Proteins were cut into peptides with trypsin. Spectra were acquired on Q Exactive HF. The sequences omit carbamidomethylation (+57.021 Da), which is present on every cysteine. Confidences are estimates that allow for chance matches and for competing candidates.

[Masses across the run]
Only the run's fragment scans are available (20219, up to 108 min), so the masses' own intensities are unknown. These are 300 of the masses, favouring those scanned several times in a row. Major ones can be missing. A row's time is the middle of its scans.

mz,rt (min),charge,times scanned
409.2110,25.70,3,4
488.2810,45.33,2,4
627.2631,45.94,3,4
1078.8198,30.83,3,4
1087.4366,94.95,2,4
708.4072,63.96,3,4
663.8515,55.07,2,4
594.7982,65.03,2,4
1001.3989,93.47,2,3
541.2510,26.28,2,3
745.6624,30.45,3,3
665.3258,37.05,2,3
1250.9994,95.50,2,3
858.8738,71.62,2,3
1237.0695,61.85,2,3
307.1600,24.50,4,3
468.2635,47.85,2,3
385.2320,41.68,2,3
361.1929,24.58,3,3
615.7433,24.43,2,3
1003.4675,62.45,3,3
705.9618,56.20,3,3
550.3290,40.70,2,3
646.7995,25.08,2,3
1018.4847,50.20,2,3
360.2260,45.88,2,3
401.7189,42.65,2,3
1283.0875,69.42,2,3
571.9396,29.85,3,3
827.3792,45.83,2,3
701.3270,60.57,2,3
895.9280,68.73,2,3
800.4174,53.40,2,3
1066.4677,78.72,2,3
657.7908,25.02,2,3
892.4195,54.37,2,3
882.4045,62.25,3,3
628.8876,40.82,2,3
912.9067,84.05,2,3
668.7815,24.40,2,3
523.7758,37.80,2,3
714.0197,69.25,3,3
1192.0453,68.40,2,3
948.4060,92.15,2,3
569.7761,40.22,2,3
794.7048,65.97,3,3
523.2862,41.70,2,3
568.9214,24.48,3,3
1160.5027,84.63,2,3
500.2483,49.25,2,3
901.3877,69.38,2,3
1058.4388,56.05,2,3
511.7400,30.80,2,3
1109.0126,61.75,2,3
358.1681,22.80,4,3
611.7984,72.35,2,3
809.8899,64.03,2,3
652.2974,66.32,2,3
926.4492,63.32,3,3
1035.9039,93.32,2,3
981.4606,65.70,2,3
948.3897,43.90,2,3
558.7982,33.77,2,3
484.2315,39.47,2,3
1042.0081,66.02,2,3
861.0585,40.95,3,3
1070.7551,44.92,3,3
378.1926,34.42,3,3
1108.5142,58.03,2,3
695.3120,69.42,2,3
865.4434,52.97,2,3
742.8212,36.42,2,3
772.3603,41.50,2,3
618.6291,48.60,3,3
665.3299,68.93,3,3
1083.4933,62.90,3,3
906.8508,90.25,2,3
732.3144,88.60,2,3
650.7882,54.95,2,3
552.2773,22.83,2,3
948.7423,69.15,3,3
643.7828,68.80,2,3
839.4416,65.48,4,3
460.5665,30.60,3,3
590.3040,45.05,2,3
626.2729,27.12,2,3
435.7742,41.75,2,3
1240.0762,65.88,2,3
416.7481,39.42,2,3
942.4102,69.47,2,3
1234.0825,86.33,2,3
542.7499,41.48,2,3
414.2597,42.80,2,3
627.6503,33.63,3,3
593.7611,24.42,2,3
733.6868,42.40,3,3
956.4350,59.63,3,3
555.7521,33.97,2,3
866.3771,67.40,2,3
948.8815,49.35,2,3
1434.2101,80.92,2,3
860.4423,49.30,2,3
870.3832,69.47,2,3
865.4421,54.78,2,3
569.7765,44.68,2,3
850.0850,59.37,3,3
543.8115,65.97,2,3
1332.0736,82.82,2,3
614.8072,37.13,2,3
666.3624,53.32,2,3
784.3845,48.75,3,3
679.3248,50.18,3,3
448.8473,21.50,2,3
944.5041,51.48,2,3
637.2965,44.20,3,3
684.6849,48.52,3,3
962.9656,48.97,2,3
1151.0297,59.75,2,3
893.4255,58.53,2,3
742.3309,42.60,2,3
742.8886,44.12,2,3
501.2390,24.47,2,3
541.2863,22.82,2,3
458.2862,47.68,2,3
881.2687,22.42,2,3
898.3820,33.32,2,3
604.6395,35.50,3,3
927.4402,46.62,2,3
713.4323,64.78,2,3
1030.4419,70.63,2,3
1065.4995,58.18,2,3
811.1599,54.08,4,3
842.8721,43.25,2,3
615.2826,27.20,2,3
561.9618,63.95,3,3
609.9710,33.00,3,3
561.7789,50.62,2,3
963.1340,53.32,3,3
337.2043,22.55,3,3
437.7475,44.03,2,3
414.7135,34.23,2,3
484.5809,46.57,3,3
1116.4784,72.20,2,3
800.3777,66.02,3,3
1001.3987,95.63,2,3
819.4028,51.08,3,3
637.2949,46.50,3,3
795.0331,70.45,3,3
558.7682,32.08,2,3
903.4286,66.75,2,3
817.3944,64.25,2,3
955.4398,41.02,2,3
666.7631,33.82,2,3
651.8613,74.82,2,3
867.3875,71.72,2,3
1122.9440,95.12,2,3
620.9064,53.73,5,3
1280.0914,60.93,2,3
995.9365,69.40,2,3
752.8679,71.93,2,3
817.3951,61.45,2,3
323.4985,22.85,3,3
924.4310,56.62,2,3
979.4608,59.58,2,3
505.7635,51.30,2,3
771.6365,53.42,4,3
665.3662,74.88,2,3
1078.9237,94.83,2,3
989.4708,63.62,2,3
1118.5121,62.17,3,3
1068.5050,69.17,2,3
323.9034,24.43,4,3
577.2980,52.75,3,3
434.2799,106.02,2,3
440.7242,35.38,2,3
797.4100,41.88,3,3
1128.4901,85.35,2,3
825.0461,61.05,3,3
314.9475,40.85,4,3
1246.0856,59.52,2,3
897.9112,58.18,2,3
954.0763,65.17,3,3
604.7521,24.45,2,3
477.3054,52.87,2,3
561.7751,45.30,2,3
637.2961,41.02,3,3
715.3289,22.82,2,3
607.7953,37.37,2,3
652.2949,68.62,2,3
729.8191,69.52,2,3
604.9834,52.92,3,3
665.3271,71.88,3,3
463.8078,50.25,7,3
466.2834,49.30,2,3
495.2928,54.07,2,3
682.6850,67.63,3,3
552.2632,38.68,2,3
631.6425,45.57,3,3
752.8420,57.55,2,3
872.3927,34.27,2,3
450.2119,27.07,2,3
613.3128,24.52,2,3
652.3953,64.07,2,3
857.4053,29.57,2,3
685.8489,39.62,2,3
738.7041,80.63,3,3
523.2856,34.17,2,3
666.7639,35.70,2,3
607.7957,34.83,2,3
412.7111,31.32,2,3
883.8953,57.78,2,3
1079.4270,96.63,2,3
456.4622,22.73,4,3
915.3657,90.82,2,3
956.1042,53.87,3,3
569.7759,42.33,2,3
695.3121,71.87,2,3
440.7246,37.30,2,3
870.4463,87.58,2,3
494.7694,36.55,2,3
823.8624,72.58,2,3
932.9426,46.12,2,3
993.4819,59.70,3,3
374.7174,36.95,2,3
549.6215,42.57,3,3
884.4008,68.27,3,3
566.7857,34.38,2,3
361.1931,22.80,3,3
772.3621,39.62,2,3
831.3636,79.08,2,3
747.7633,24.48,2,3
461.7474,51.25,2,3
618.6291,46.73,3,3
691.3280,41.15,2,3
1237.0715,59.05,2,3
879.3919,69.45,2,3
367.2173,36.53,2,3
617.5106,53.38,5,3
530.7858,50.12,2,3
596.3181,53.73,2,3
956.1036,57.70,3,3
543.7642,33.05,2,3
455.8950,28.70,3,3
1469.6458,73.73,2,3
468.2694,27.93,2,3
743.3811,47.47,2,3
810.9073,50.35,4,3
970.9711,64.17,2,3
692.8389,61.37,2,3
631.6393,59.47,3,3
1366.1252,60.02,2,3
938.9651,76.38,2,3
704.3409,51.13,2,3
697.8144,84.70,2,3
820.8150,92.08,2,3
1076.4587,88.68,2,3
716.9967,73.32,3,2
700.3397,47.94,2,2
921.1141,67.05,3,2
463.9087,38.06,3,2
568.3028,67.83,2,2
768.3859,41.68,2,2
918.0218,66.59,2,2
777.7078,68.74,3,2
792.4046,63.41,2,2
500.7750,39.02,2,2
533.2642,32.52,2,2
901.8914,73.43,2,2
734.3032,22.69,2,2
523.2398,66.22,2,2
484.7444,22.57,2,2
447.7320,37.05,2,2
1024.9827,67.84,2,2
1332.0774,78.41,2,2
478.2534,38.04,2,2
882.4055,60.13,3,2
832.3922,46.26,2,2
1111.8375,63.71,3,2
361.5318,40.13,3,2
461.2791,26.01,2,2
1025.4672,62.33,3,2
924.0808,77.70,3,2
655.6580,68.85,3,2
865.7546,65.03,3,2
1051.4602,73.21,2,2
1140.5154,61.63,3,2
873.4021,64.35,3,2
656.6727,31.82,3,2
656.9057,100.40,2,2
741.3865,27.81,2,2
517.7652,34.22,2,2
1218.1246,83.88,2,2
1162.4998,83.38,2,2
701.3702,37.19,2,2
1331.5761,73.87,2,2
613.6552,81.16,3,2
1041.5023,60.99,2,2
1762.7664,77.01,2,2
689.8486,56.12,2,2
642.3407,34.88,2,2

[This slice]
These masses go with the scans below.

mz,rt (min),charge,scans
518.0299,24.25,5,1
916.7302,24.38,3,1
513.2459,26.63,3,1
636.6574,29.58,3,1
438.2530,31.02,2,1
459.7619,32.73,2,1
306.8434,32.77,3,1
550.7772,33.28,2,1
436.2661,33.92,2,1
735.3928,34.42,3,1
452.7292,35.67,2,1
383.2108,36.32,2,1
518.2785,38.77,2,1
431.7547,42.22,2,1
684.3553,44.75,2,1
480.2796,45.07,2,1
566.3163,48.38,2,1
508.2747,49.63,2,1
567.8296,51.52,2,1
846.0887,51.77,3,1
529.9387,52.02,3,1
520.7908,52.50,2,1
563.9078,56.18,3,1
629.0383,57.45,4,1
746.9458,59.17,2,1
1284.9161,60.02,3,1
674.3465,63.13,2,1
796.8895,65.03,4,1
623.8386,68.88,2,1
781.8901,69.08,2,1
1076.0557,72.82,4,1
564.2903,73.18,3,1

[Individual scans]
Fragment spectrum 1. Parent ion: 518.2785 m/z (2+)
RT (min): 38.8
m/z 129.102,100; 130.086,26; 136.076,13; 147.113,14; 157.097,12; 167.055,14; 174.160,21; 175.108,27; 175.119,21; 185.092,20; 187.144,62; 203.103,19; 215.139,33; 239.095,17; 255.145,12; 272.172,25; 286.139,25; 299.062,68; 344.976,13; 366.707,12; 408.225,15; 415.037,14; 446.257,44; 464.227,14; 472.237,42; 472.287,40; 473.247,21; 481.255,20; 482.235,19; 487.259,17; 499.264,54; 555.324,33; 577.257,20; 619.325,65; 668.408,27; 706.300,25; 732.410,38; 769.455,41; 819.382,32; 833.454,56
Peptide candidates:
#1 TTTLM[+15.9949]SLPR (prob. 99%)
Assigned peaks:
  619.325 y5
  833.454 y7
  769.455 y7-CH4SO
  472.287 y4
  732.410 y6
  555.324 y5-CH4SO
  175.108 a2
  668.408 y6-CH4SO
  286.139 b3-H2O
  272.172 y2
  175.119 y1
  185.092 b2-H2O
  203.103 b2
  408.225 y7-H2O^2+
  366.707 y6^2+
  255.145 y2-NH3

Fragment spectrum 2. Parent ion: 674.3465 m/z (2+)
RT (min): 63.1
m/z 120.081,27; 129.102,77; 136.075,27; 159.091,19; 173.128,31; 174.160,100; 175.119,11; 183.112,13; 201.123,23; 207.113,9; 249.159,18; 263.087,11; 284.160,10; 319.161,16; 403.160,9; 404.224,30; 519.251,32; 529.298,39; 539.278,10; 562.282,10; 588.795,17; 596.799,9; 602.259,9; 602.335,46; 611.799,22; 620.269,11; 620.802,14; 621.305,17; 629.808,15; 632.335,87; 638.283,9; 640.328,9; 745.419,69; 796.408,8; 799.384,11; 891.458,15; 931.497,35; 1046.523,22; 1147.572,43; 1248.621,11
Peptide candidates:
#1 VTTDWILDATGR (prob. 99%)
Assigned peaks:
  632.335 y6
  745.419 y7
  1147.572 y10
  931.497 y8
  519.251 y5
  173.128 a2
  404.224 y4
  201.123 b2
  1046.523 y9
  159.091 imm W
  183.112 b2-H2O
  175.119 y1
  1248.621 y11
  284.160 b3-H2O
  403.160 TDW internal

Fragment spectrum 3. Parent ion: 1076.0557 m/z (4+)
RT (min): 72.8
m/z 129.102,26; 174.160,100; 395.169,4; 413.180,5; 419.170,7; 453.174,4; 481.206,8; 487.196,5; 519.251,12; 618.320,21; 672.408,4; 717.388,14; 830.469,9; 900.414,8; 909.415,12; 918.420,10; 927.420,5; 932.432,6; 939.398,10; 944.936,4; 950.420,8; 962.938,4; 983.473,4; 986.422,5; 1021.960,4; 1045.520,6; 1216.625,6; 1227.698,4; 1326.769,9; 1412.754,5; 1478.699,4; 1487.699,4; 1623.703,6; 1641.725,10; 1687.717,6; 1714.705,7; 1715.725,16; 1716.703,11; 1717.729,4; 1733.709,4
Peptide candidates:
#1 LSNLLNKPVTFVPVTEGEQLETAINNM[+15.9949]NDGDVLVVENTR at M+2 (prob. 40%)
#2 LSNLLNKPVTFVPVTEGEQLETAINNM[+15.9949]N[+0.9840]DGDVLVVENTR at M+1 (prob. 10%)
Assigned peaks, taking the likeliest candidate:
  618.320 y5
  717.388 y6
  519.251 y4
  1326.769 b12
  830.469 y7
  1216.625 y11
  1227.698 b11
  1478.699 y27-NH3^2+

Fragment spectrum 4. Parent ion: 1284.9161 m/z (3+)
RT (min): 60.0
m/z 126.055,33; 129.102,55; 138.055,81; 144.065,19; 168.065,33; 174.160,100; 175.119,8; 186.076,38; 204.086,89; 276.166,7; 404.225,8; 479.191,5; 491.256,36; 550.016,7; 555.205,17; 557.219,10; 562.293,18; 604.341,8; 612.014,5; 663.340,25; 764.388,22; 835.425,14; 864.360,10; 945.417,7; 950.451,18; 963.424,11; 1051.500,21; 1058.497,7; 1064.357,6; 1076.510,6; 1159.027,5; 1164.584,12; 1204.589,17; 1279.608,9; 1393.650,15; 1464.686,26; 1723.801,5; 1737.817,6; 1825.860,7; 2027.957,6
Peptide candidates:
#1 TATTSADTDVLNTETTSSSVANDLTDATTASQTR + O-linked sugar of composition HexNAc2 (+406.159 Da) (site open) (prob. 90%)
Assigned peaks:
  204.086 HexNAc oxonium
  138.055 HexNAc fragment oxonium
  186.076 HexNAc-H2O oxonium
  491.256 y4
  168.065 HexNAc-2H2O oxonium
  1464.686 y14
  663.340 y6
  764.388 y7
  1051.500 y10
  144.065 HexNAc fragment oxonium
  950.451 y9
  562.293 y5
  1393.650 y13
  835.425 y8
  1164.584 y11
  963.424 b10
  864.360 b9
  1279.608 y12
  175.119 y1
  404.225 y3
  1058.497 b11-H2O
  276.166 y2
  945.417 b10-H2O
  1076.510 b11
  1737.817 y17
  1723.801 Y0^2+

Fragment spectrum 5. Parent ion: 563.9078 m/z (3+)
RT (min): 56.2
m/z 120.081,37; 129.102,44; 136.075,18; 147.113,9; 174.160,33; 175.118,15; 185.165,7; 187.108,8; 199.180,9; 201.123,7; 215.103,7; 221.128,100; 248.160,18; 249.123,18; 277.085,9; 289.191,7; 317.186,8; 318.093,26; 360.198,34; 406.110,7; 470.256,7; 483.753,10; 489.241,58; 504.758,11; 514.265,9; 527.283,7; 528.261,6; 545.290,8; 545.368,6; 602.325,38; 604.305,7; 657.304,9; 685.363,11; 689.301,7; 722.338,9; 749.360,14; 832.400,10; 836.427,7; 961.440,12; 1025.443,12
Peptide candidates:
#1 TFSDDVEM[+15.9949]M[+15.9949]LEANR (prob. 99%)
Assigned peaks:
  221.128 a2
  489.241 y4
  602.325 y5
  120.081 imm F
  360.198 y3
  318.093 SDD internal
  249.123 b2
  175.118 y1
  749.360 y6
  1025.443 y8
  961.440 y8-CH4SO
  685.363 y6-CH4SO
  832.400 y7-CH4SO
  277.085 EM[+15.9949] internal
  187.108 DV-CO internal
  215.103 DV internal

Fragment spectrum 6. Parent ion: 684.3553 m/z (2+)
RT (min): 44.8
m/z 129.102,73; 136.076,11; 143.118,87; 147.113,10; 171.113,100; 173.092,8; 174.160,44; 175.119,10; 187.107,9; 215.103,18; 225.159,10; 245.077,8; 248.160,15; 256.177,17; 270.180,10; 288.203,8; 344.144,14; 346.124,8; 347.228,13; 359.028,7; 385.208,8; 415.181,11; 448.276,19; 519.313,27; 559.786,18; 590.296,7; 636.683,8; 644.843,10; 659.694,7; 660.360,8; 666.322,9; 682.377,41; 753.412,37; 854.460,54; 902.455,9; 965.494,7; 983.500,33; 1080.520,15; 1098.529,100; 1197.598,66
Peptide candidates:
#1 AVVDETAYATVTK (prob. 99%)
Assigned peaks:
  171.113 b2
  1098.529 y10
  143.118 a2
  129.102 y1-H2O
  1197.598 y11
  854.460 y8
  682.377 y6
  753.412 y7
  983.500 y9
  519.313 y5
  448.276 y4
  215.103 VD internal
  1080.520 y10-H2O
  248.160 y2
  344.144 VDE internal
  347.228 y3
  136.076 imm Y
  147.113 y1
  270.180 b3
  187.107 VD-CO internal
  346.124 DET internal
  385.208 b4
  173.092 TA internal
  245.077 DE internal
  965.494 y9-H2O
  590.296 y11-H2O^2+

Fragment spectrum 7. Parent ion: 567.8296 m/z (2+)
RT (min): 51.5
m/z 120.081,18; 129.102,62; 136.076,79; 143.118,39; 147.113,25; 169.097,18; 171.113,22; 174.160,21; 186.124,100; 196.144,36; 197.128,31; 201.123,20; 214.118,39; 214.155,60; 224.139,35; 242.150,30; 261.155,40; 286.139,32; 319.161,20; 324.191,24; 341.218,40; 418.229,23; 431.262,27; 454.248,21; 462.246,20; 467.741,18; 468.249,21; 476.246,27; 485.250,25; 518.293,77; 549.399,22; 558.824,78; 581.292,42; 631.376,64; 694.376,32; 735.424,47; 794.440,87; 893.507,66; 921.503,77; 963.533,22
Peptide candidates:
#1 QLVYLSGLNK (prob. 99%)
Assigned peaks:
  794.440 y7
  136.076 imm Y
  558.824 precursor-H2O^2+
  518.293 y5
  893.507 y8
  631.376 y6
  129.102 y1-H2O
  214.155 a2
  341.218 b3
  261.155 y2
  143.118 GL-CO internal
  224.139 b2-H2O
  242.150 b2
  431.262 y4
  147.113 y1
  324.191 b3-NH3
  171.113 GL internal
  201.123 LS internal
Probable second peptide in the scan: NVNLIYVGDK, 2+, precursor 567.81. Ions: b2 214.118, y3 319.161, y4 418.229, y5 581.292, y6 694.376, y8 921.503

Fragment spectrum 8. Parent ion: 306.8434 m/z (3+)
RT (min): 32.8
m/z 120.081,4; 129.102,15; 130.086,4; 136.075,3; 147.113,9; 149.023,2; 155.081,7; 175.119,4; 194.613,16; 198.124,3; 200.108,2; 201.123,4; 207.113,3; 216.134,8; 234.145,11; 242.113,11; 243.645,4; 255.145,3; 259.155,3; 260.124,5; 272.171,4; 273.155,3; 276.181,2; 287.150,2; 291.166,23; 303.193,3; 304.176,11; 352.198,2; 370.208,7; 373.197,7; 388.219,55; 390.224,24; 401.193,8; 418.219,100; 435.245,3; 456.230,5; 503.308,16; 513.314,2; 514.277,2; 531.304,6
Peptide candidates:
#1 RFNIPGSK (prob. 99%)
Assigned peaks:
  418.219 b3
  388.219 y4
  390.224 a3
  291.166 y3
  194.613 y4^2+
  503.308 a4
  129.102 y1-H2O
  234.145 y2
  242.113 PGS internal
  304.176 b2
  147.113 y1
  216.134 y2-H2O
  401.193 b3-NH3
  155.081 PG internal
  373.197 y7-NH3^2+
  370.208 y4-H2O
  531.304 b4
  130.086 y1-NH3
  120.081 imm F
  273.155 y3-H2O
  514.277 b4-NH3
  287.150 b2-NH3
  276.181 a2

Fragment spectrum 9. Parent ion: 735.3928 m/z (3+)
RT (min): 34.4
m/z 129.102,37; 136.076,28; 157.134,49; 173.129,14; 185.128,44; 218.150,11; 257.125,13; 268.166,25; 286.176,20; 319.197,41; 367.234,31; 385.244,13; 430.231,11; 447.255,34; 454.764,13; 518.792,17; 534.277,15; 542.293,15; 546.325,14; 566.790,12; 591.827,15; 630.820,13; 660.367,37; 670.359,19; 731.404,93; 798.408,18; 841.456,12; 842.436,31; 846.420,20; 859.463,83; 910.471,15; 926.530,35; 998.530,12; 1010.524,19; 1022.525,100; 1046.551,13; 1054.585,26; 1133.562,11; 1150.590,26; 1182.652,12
Peptide candidates:
#1 LATVKPTSQQQYQANVQTAK (prob. 99%)
Assigned peaks:
  1022.525 y9
  731.404 y7
  859.463 y8
  157.134 a2
  185.128 b2
  319.197 y3
  660.367 y6
  129.102 y1-H2O
  926.530 b9
  447.255 y4
  842.436 y8-NH3
  367.234 b4-H2O
  136.076 imm Y
  1150.590 y10
  1054.585 b10
  268.166 b3-H2O
  846.420 y15^2+
  286.176 b3
  1010.524 y18^2+
  518.792 b10-H2O^2+
  591.827 b11^2+
  910.471 y16^2+
  546.325 y5
  385.244 b4
  257.125 QQ internal
  454.764 b9-H2O^2+
  630.820 y11-H2O^2+
  566.790 y10-H2O^2+
  1182.652 b11
  841.456 y8-H2O
  1133.562 y10-NH3
  430.231 y8^2+
  218.150 y2

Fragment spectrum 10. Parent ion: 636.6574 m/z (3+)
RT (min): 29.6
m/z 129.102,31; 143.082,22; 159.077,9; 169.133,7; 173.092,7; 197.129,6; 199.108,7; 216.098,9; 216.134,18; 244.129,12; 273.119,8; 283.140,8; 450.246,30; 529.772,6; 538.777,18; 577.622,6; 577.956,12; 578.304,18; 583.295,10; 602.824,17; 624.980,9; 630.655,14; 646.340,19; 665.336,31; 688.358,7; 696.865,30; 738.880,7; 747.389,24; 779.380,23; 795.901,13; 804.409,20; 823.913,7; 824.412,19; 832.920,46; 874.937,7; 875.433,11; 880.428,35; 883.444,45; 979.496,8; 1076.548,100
Peptide candidates:
#1 AATGNTTSKPVTNSQGAFR (prob. 99%)
Assigned peaks:
  1076.548 y10
  832.920 y16^2+
  883.444 y17^2+
  880.428 y8
  665.336 y6
  696.865 y13^2+
  450.246 y4
  747.389 y14^2+
  779.380 y7
  143.082 b2
  804.409 y15^2+
  824.412 y16-NH3^2+
  646.340 y12^2+
  538.777 y10^2+
  216.134 a3
  578.304 y5
  602.824 y11^2+
  630.655 precursor-H2O^3+
  795.901 y15-NH3^2+
  244.129 b3
  875.433 y17-NH3^2+ isotope
  216.098 NT internal
  159.077 TG internal
  979.496 y9
  283.140 b4-H2O
  273.119 TGN internal
  874.937 y17-NH3^2+
  738.880 y14-NH3^2+
  169.133 PV-CO internal
  823.913 y16-H2O^2+
  173.092 AT internal
  688.358 y13-NH3^2+
  529.772 y10-H2O^2+
  197.129 PV internal

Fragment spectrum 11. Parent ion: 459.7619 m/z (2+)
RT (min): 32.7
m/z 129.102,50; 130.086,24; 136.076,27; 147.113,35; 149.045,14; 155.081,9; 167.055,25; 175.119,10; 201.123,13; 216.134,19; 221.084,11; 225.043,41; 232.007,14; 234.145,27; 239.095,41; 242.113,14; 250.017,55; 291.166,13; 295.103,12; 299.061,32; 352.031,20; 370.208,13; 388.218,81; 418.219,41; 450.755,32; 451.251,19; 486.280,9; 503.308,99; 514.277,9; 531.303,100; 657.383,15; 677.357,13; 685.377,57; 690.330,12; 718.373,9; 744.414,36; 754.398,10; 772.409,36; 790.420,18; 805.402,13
Same neutral mass as scan 8, at another charge and at about the same time. Recurring here: that scan's b3, b4, y1, y2, y3 and y4.
Peptide candidates:
#1 RFNIPGSK (prob. 99%)
Assigned peaks:
  531.303 b4
  503.308 a4
  388.218 y4
  685.377 b6
  129.102 y1-H2O
  418.219 b3
  772.409 b7
  744.414 a7
  147.113 y1
  450.755 precursor-H2O^2+
  234.145 y2
  130.086 y1-NH3
  216.134 y2-H2O
  451.251 precursor-NH3^2+
  657.383 a6
  242.113 PGS internal
  291.166 y3
  370.208 y4-H2O
  754.398 b7-H2O
  514.277 b4-NH3
  155.081 PG internal

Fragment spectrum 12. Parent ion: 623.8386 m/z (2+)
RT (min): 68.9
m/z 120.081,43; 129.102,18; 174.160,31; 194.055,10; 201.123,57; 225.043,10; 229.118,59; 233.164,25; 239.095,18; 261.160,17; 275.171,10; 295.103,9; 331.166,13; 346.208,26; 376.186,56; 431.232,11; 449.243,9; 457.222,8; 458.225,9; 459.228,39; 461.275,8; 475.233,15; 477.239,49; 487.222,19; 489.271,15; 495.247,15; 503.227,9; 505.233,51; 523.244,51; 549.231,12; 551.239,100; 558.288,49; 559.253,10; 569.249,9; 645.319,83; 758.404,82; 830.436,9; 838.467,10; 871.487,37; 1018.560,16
Peptide candidates:
#1 DIFLLSPDAGAK (prob. 90%)
Assigned peaks:
  645.319 y7
  758.404 y8
  229.118 b2
  201.123 a2
  376.186 b3
  558.288 y6
  120.081 imm F
  871.487 y9
  346.208 y4
  233.164 IF-CO internal
  129.102 y1-H2O
  261.160 IF internal
  1018.560 y10
  489.271 b4
  275.171 y3
  461.275 a4

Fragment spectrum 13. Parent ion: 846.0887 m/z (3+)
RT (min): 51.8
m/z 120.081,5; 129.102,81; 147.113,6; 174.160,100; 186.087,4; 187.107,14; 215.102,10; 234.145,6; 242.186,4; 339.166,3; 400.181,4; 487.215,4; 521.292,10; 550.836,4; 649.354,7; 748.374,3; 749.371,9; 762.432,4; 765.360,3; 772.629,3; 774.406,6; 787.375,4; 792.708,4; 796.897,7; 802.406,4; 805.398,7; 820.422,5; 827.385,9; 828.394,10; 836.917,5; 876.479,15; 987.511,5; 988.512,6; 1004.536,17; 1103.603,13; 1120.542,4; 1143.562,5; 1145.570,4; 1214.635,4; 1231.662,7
Peptide candidates:
#1 DVGQSTTTTTNAQQVQNLQSSLSK (prob. 99%)
Assigned peaks:
  129.102 y1-H2O
  1004.536 y9
  876.479 y8
  187.107 a2
  1103.603 y10
  215.102 b2
  521.292 y5
  1231.662 y11
  649.354 y6
  234.145 y2
  147.113 y1
  988.512 y9-NH3 isotope
  987.511 y9-NH3
  400.181 b4
  487.215 b5
  762.432 y7
  1214.635 y11-NH3

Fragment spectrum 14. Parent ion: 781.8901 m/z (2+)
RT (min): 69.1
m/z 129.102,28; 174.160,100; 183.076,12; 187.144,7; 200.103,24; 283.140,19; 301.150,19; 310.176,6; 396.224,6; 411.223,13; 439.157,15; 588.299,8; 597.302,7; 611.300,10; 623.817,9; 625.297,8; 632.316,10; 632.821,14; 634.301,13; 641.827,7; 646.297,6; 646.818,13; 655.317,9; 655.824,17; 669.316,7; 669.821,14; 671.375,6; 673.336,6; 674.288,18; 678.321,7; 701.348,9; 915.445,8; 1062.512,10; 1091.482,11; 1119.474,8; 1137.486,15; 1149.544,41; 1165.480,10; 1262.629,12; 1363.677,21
Peptide candidates:
#1 AQTISFEDFITYK (prob. 99%)
Assigned peaks:
  1149.544 y9
  129.102 y1-H2O
  200.103 b2
  1363.677 y11
  301.150 b3
  283.140 b3-H2O
  411.223 y3
  1262.629 y10
  183.076 b2-NH3
  1062.512 y8
  915.445 y7
  396.224 b4-H2O
  671.375 y5
  310.176 y2
  673.336 y11-H2O^2+

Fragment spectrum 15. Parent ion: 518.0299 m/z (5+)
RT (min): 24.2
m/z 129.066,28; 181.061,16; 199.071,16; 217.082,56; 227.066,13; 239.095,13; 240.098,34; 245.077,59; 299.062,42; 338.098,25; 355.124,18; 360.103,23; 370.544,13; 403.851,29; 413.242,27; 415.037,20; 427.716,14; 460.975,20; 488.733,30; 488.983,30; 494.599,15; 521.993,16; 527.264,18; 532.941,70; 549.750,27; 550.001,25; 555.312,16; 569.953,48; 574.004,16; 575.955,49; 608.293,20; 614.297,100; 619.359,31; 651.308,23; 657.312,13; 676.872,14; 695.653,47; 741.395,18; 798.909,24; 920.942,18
Peptide candidates: not identified

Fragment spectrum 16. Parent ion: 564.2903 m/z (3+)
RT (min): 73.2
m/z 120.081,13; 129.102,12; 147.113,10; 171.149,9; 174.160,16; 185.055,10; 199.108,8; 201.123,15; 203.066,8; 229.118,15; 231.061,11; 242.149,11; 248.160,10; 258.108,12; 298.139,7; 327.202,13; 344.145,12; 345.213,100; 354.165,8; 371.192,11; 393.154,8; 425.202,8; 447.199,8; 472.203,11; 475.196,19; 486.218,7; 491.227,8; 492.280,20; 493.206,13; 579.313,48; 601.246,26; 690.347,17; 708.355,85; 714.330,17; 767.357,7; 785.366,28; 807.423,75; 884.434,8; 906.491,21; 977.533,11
Peptide candidates:
#1 DDLQELAVVESFPTK (prob. 99%)
Assigned peaks:
  345.213 y3
  708.355 y6
  807.423 y7
  579.313 y5
  785.366 b7
  601.246 b5
  906.491 y8
  492.280 y4
  714.330 b6
  690.347 y6-H2O
  201.123 DL-CO internal
  229.118 DL internal
  327.202 y3-H2O
  120.081 imm F
  344.145 b3
  129.102 y1-H2O
  258.108 QE internal
  231.061 b2
  472.203 b4
  371.192 LQE internal
  977.533 y9
  242.149 LQ internal
  147.113 y1
  248.160 y2
  884.434 b8
  199.108 PT internal
  203.066 a2
  486.218 DLQE internal
  767.357 b7-H2O

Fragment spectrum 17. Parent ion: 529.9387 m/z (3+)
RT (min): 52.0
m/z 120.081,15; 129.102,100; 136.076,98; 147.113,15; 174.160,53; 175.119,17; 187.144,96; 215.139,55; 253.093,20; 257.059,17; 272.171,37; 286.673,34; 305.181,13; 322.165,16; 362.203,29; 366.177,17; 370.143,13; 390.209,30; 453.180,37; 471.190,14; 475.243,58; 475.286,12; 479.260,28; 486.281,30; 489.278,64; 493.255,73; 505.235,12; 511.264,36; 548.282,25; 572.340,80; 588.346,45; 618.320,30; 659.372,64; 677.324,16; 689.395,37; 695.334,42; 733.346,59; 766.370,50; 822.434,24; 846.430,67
Peptide candidates:
#1 HDILSEAYSPLGTGK (prob. 99%)
Assigned peaks:
  129.102 y1-H2O
  136.076 imm Y
  572.340 y6
  659.372 y7
  766.370 b7
  695.334 b6
  286.673 y6^2+
  362.203 y4
  479.260 b4
  548.282 b5-H2O
  822.434 y8
  253.093 b2
  366.177 b3
  677.324 b6-H2O
  147.113 y1
  305.181 y3
  475.286 y5

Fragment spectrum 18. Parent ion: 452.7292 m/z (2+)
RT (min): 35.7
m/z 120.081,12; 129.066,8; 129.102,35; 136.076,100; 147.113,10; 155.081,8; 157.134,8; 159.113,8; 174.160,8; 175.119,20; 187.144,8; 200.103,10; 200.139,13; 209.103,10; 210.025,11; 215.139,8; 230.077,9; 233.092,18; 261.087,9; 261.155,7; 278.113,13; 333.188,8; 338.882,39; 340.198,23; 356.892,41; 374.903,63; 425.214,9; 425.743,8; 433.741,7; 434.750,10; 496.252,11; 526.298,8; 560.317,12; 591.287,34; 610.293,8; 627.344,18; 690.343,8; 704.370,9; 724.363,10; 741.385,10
Peptide candidates:
#1 YNTSVHAL (prob. 98%)
Assigned peaks:
  136.076 imm Y
  340.198 y3
  627.344 y6
  278.113 b2
  741.385 y7
  724.363 y7-NH3
  425.214 TSVH internal
  261.087 b2-NH3
  526.298 y5

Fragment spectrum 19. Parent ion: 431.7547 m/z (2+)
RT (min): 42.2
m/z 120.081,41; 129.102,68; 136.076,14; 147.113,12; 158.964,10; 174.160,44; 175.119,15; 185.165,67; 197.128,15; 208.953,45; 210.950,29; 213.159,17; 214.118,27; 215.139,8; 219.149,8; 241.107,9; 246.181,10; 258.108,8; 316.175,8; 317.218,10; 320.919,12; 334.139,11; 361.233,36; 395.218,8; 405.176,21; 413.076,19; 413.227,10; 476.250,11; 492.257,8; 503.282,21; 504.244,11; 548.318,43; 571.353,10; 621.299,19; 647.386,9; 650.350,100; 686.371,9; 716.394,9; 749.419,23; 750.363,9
Peptide candidates:
#1 IVFGEAVK (prob. 99%)
Assigned peaks:
  650.350 y6
  129.102 y1-H2O
  185.165 a2
  120.081 imm F
  749.419 y7
  503.282 y5
  405.176 FGEA internal
  213.159 b2
  147.113 y1
  334.139 FGE internal
  246.181 y2
  317.218 y3
  716.394 b7
  258.108 GEA internal

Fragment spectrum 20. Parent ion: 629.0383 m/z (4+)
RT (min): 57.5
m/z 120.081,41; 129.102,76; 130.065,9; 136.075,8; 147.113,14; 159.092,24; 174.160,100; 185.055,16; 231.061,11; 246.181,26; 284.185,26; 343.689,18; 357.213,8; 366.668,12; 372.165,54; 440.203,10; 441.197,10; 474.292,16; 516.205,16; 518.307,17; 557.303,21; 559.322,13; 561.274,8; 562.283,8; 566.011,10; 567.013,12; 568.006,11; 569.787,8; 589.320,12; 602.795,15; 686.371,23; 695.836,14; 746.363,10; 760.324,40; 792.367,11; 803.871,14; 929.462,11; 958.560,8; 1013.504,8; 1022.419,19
Peptide candidates:
#1 DDERPFFDTWM[+15.9949]KENPDVEVK (prob. 99%)
Assigned peaks:
  129.102 y1-H2O
  120.081 imm F
  760.324 b6
  246.181 y2
  159.092 imm W
  686.371 y6
  1022.419 b8
  343.689 y6^2+
  474.292 y4
  516.205 b4
  602.795 y10^2+
  695.836 y11^2+
  803.871 y13^2+
  147.113 y1
  589.320 y5
  231.061 b2
  929.462 y8
  746.363 y12^2+
  441.197 PDVE internal
  357.213 y3-H2O

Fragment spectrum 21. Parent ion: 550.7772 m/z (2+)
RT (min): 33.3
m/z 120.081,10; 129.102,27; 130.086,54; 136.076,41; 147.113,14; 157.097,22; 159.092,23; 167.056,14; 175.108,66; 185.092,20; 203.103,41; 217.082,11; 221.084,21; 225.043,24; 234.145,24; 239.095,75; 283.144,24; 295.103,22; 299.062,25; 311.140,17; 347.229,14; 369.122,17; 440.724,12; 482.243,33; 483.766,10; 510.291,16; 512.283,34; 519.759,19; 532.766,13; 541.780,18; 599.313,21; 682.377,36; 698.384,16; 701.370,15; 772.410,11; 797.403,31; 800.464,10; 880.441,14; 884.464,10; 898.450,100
Peptide candidates:
#1 TTTDTAYLSK (prob. 99%)
Assigned peaks:
  898.450 y8
  175.108 a2
  130.086 y1-NH3
  136.076 imm Y
  203.103 b2
  682.377 y6
  797.403 y7
  129.102 y1-H2O
  234.145 y2
  185.092 b2-H2O
  510.291 y4
  347.229 y3
  880.441 y8-H2O
  147.113 y1
  440.724 y8-H2O^2+
  217.082 TD internal

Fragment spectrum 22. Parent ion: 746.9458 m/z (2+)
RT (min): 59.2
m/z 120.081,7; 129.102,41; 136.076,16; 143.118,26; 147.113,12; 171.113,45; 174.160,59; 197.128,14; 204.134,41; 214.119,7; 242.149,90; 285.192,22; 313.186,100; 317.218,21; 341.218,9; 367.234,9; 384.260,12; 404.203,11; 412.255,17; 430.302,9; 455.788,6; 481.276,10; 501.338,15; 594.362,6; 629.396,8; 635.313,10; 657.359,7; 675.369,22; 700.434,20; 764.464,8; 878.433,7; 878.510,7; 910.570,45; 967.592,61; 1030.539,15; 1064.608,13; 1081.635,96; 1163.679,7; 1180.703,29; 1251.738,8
Peptide candidates:
#1 AVAAVNGPIAQALIGK (prob. 50%)
#2 AVAAVNGPIAQAILGK (prob. 50%)
Assigned peaks, taking the likeliest candidate:
  313.186 b4
  1081.635 y11
  242.149 b3
  967.592 y10
  910.570 y9
  171.113 b2
  204.134 y2
  129.102 y1-H2O
  1180.703 y12
  143.118 a2
  285.192 a4
  317.218 y3
  700.434 y7
  412.255 b5
  501.338 y5
  1064.608 y11-NH3
  384.260 a5
  147.113 y1
  481.276 PIAQA internal
  341.218 VAAV internal
  430.302 y4
  1251.738 y13
  629.396 y6
  1163.679 y12-NH3
  214.119 VN internal
  455.788 y9^2+
  594.362 PIAQAL internal

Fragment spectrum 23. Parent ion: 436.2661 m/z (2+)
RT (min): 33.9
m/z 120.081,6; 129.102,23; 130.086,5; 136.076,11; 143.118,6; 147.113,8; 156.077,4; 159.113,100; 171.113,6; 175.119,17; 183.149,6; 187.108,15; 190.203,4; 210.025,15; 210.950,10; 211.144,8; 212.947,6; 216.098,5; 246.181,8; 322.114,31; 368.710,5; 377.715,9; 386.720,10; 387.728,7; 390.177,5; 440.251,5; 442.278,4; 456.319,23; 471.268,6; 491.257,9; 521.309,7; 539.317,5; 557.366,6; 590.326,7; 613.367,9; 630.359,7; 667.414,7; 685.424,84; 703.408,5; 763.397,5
Peptide candidates:
#1 SVGATPIVK (prob. 99%)
Assigned peaks:
  159.113 a2
  685.424 y7
  129.102 y1-H2O
  456.319 y4
  187.108 b2
  211.144 PI internal
  246.181 y2
  147.113 y1
  667.414 y7-H2O
  183.149 PI-CO internal
  557.366 y5
  130.086 y1-NH3

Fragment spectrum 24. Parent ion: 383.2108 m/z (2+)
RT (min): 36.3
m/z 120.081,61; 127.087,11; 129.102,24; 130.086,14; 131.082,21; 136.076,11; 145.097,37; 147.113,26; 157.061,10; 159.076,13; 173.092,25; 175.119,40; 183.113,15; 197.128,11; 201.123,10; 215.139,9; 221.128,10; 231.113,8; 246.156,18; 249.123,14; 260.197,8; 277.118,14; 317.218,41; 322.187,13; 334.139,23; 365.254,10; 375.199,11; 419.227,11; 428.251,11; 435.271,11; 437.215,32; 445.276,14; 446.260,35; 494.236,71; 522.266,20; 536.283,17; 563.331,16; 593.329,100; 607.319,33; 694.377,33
Peptide candidates:
#1 ATFEGLK (prob. 95%)
Assigned peaks:
  593.329 y5
  120.081 imm F
  317.218 y3
  145.097 a2
  446.260 y4
  694.377 y6
  147.113 y1
  173.092 b2
  129.102 y1-H2O
  334.139 FEG internal
  277.118 FE internal
  130.086 y1-NH3
  249.123 TF internal
  428.251 y4-H2O
  221.128 TF-CO internal
  231.113 TF-H2O internal
  260.197 y2

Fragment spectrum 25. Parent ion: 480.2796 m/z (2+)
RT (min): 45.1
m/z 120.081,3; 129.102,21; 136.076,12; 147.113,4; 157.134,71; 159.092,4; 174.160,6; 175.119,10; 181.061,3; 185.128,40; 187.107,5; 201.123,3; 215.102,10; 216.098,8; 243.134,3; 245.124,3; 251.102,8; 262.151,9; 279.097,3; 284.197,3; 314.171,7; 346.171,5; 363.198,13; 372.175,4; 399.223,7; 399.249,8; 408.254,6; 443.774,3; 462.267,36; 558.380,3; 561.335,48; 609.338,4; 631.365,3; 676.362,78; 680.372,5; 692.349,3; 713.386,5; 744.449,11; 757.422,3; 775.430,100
Peptide candidates:
#1 AIVDVVTSR (prob. 99%)
Assigned peaks:
  775.430 y7
  676.362 y6
  157.134 a2
  561.335 y5
  185.128 b2
  462.267 y4
  363.198 y3
  175.119 y1
  215.102 VD internal
  262.151 y2
  314.171 VDV internal
  399.223 b4
  187.107 VD-CO internal
  346.171 y3-NH3
  284.197 b3
  757.422 y7-H2O
  245.124 y2-NH3
  201.123 VT internal

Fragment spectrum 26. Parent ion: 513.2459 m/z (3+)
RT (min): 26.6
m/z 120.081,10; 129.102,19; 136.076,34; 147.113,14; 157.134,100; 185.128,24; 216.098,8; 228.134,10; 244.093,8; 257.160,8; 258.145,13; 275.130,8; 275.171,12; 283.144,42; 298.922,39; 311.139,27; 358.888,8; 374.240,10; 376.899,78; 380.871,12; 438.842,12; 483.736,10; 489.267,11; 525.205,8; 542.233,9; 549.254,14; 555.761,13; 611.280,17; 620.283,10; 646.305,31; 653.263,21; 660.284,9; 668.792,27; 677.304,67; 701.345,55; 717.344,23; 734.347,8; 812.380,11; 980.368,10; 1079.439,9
Peptide candidates:
#1 ALNEGSHQPDDVQK (prob. 99%)
Assigned peaks:
  157.134 a2
  677.304 y12^2+
  701.345 y6
  668.792 y12-NH3^2+
  185.128 b2
  129.102 y1-H2O
  611.280 y11-H2O^2+
  147.113 y1
  258.145 y2-NH3
  555.761 y10^2+
  275.171 y2
  489.267 y4
  812.380 y7-NH3
  483.736 y8^2+
  374.240 y3
  620.283 y11^2+
  228.134 LN internal
  244.093 NE internal
  257.160 y2-H2O
  216.098 NE-CO internal

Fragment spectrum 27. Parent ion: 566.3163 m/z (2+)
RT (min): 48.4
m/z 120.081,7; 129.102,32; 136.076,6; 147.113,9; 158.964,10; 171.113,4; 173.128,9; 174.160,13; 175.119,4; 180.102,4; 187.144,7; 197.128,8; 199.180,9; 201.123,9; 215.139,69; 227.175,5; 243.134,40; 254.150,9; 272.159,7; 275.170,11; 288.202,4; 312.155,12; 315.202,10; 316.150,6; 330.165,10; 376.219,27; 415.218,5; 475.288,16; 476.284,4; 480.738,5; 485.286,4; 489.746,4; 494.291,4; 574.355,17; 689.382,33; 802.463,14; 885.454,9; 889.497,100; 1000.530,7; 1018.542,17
Peptide candidates:
#1 LESLDVVTGAK (prob. 99%)
Assigned peaks:
  889.497 y9
  215.139 a2
  243.134 b2
  689.382 y7
  129.102 y1-H2O
  376.219 y4
  574.355 y6
  1018.542 y10
  475.288 y5
  802.463 y8
  312.155 b3-H2O
  275.170 y3
  330.165 b3
  147.113 y1
  201.123 y2-NH3
  1000.530 y10-H2O
  316.150 SLD internal
  415.218 SLDV internal

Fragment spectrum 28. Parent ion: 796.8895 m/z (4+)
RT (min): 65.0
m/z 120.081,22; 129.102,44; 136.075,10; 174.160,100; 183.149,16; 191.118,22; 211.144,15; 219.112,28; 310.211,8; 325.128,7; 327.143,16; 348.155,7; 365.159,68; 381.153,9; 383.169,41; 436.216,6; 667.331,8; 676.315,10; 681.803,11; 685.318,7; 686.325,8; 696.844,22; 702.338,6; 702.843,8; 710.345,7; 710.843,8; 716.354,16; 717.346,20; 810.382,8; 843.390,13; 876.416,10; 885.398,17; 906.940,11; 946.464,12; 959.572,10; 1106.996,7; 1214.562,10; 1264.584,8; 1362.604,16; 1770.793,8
Peptide candidates:
#1 FAEPIVTTIEDAKPFYPAEAEHQDFYR (prob. 90%)
Assigned peaks:
  219.112 b2
  191.118 a2
  120.081 imm F
  885.398 y14^2+
  1362.604 y11
  843.390 y21^3+
  946.464 y24^3+
  681.803 y11^2+
  876.416 y22^3+
  136.075 imm Y
  381.153 HQD internal
  310.211 PIV internal
  1264.584 y21^2+
  348.155 b3
  1106.996 y18^2+

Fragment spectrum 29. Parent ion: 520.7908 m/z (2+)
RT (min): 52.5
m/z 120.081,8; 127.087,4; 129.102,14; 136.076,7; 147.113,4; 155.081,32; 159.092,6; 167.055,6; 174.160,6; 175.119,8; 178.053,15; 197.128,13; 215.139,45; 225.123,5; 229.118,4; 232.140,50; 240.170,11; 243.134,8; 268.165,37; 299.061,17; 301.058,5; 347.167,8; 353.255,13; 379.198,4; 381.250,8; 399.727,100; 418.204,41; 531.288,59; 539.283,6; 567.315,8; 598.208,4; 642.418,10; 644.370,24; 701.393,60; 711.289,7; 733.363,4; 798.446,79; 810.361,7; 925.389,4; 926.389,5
Peptide candidates:
#1 ELPGLIADGR (prob. 99%)
Assigned peaks:
  399.727 y8^2+
  798.446 y8
  701.393 y7
  531.288 y5
  232.140 y2
  215.139 a2
  418.204 y4
  268.165 LPG internal
  155.081 PG internal
  644.370 y6
  567.315 PGLIAD internal
  243.134 b2
  381.250 LPGL internal
  347.167 y3
  175.119 y1
  225.123 b2-H2O
  379.198 b4-H2O
  127.087 PG-CO internal

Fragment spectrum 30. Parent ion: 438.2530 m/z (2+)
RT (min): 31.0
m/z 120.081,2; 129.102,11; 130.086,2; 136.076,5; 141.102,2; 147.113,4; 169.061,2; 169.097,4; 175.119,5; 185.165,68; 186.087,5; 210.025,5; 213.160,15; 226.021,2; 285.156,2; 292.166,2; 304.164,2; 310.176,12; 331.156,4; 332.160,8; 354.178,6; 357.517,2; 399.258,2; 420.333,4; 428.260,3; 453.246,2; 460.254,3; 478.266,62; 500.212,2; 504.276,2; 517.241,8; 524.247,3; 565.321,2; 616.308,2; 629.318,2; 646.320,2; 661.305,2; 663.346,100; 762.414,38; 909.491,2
Peptide candidates:
#1 IVGQPAYK (prob. 99%)
Assigned peaks:
  663.346 y6
  185.165 a2
  478.266 y4
  762.414 y7
  213.160 b2
  310.176 y2
  129.102 y1-H2O
  332.160 PAY internal
  354.178 GQPA internal
  186.087 GQ internal
  136.076 imm Y
  169.097 PA internal
  147.113 y1
  460.254 y4-H2O
  141.102 PA-CO internal
  130.086 y1-NH3
  646.320 y6-NH3
  292.166 y2-H2O
  285.156 VGQ internal

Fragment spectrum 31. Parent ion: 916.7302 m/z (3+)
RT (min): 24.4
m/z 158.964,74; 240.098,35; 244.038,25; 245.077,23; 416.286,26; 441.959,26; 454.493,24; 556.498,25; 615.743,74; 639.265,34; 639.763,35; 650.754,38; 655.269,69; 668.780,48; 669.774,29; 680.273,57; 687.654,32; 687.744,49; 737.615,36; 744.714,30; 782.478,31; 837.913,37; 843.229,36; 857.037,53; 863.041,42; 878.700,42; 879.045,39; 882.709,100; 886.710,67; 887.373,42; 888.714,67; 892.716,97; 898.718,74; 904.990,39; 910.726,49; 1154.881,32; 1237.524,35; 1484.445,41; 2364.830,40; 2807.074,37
Peptide candidates: no confident match

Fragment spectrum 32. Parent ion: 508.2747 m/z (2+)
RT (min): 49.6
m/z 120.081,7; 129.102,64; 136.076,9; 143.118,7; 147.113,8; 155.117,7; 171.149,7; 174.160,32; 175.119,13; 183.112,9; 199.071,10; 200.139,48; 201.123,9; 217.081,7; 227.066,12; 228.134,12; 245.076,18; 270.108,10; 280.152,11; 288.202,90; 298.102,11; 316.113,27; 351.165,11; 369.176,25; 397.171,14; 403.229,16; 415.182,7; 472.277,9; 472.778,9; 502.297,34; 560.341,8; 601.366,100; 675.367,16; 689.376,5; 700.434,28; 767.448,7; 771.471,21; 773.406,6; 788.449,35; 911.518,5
Peptide candidates:
#1 EDAVVVDLR (prob. 99%)
Assigned peaks:
  601.366 y5
  288.202 y2
  502.297 y4
  700.434 y6
  316.113 b3
  771.471 y7
  245.076 b2
  403.229 y3
  397.171 b4-H2O
  175.119 y1
  227.066 b2-H2O
  298.102 b3-H2O
  415.182 b4
  217.081 a2

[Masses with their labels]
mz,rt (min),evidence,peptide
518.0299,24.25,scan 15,unknown
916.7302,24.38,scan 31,unknown
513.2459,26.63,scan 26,ALNEGSHQPDDVQK
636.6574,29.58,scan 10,AATGNTTSKPVTNSQGAFR
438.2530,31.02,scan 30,IVGQPAYK
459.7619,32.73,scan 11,RFNIPGSK
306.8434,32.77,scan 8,RFNIPGSK
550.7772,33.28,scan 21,TTTDTAYLSK
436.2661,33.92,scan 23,SVGATPIVK
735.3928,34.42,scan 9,LATVKPTSQQQYQANVQTAK
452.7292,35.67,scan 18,YNTSVHAL
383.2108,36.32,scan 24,ATFEGLK
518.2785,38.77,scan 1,TTTLM[+15.9949]SLPR
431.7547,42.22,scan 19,IVFGEAVK
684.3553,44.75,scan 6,AVVDETAYATVTK
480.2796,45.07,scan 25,AIVDVVTSR
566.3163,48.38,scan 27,LESLDVVTGAK
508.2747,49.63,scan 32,EDAVVVDLR
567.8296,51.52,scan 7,QLVYLSGLNK
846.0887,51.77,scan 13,DVGQSTTTTTNAQQVQNLQSSLSK
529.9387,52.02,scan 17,HDILSEAYSPLGTGK
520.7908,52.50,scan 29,ELPGLIADGR
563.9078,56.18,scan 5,TFSDDVEM[+15.9949]M[+15.9949]LEANR
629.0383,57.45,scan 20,DDERPFFDTWM[+15.9949]KENPDVEVK
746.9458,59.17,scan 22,AVAAVNGPIAQALIGK (I or L uncertain)
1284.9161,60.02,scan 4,TATTSADTDVLNTETTSSSVANDLTDATTASQTR + O-linked sugar of composition HexNAc2 (+406.159 Da) (site open)
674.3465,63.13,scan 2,VTTDWILDATGR
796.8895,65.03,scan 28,FAEPIVTTIEDAKPFYPAEAEHQDFYR
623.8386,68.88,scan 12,DIFLLSPDAGAK
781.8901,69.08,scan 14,AQTISFEDFITYK
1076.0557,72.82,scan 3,LSNLLNKPVTFVPVTEGEQLETAINNM[+15.9949]NDGDVLVVENTR at M+2 (only a guess)
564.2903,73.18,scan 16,DDLQELAVVESFPTK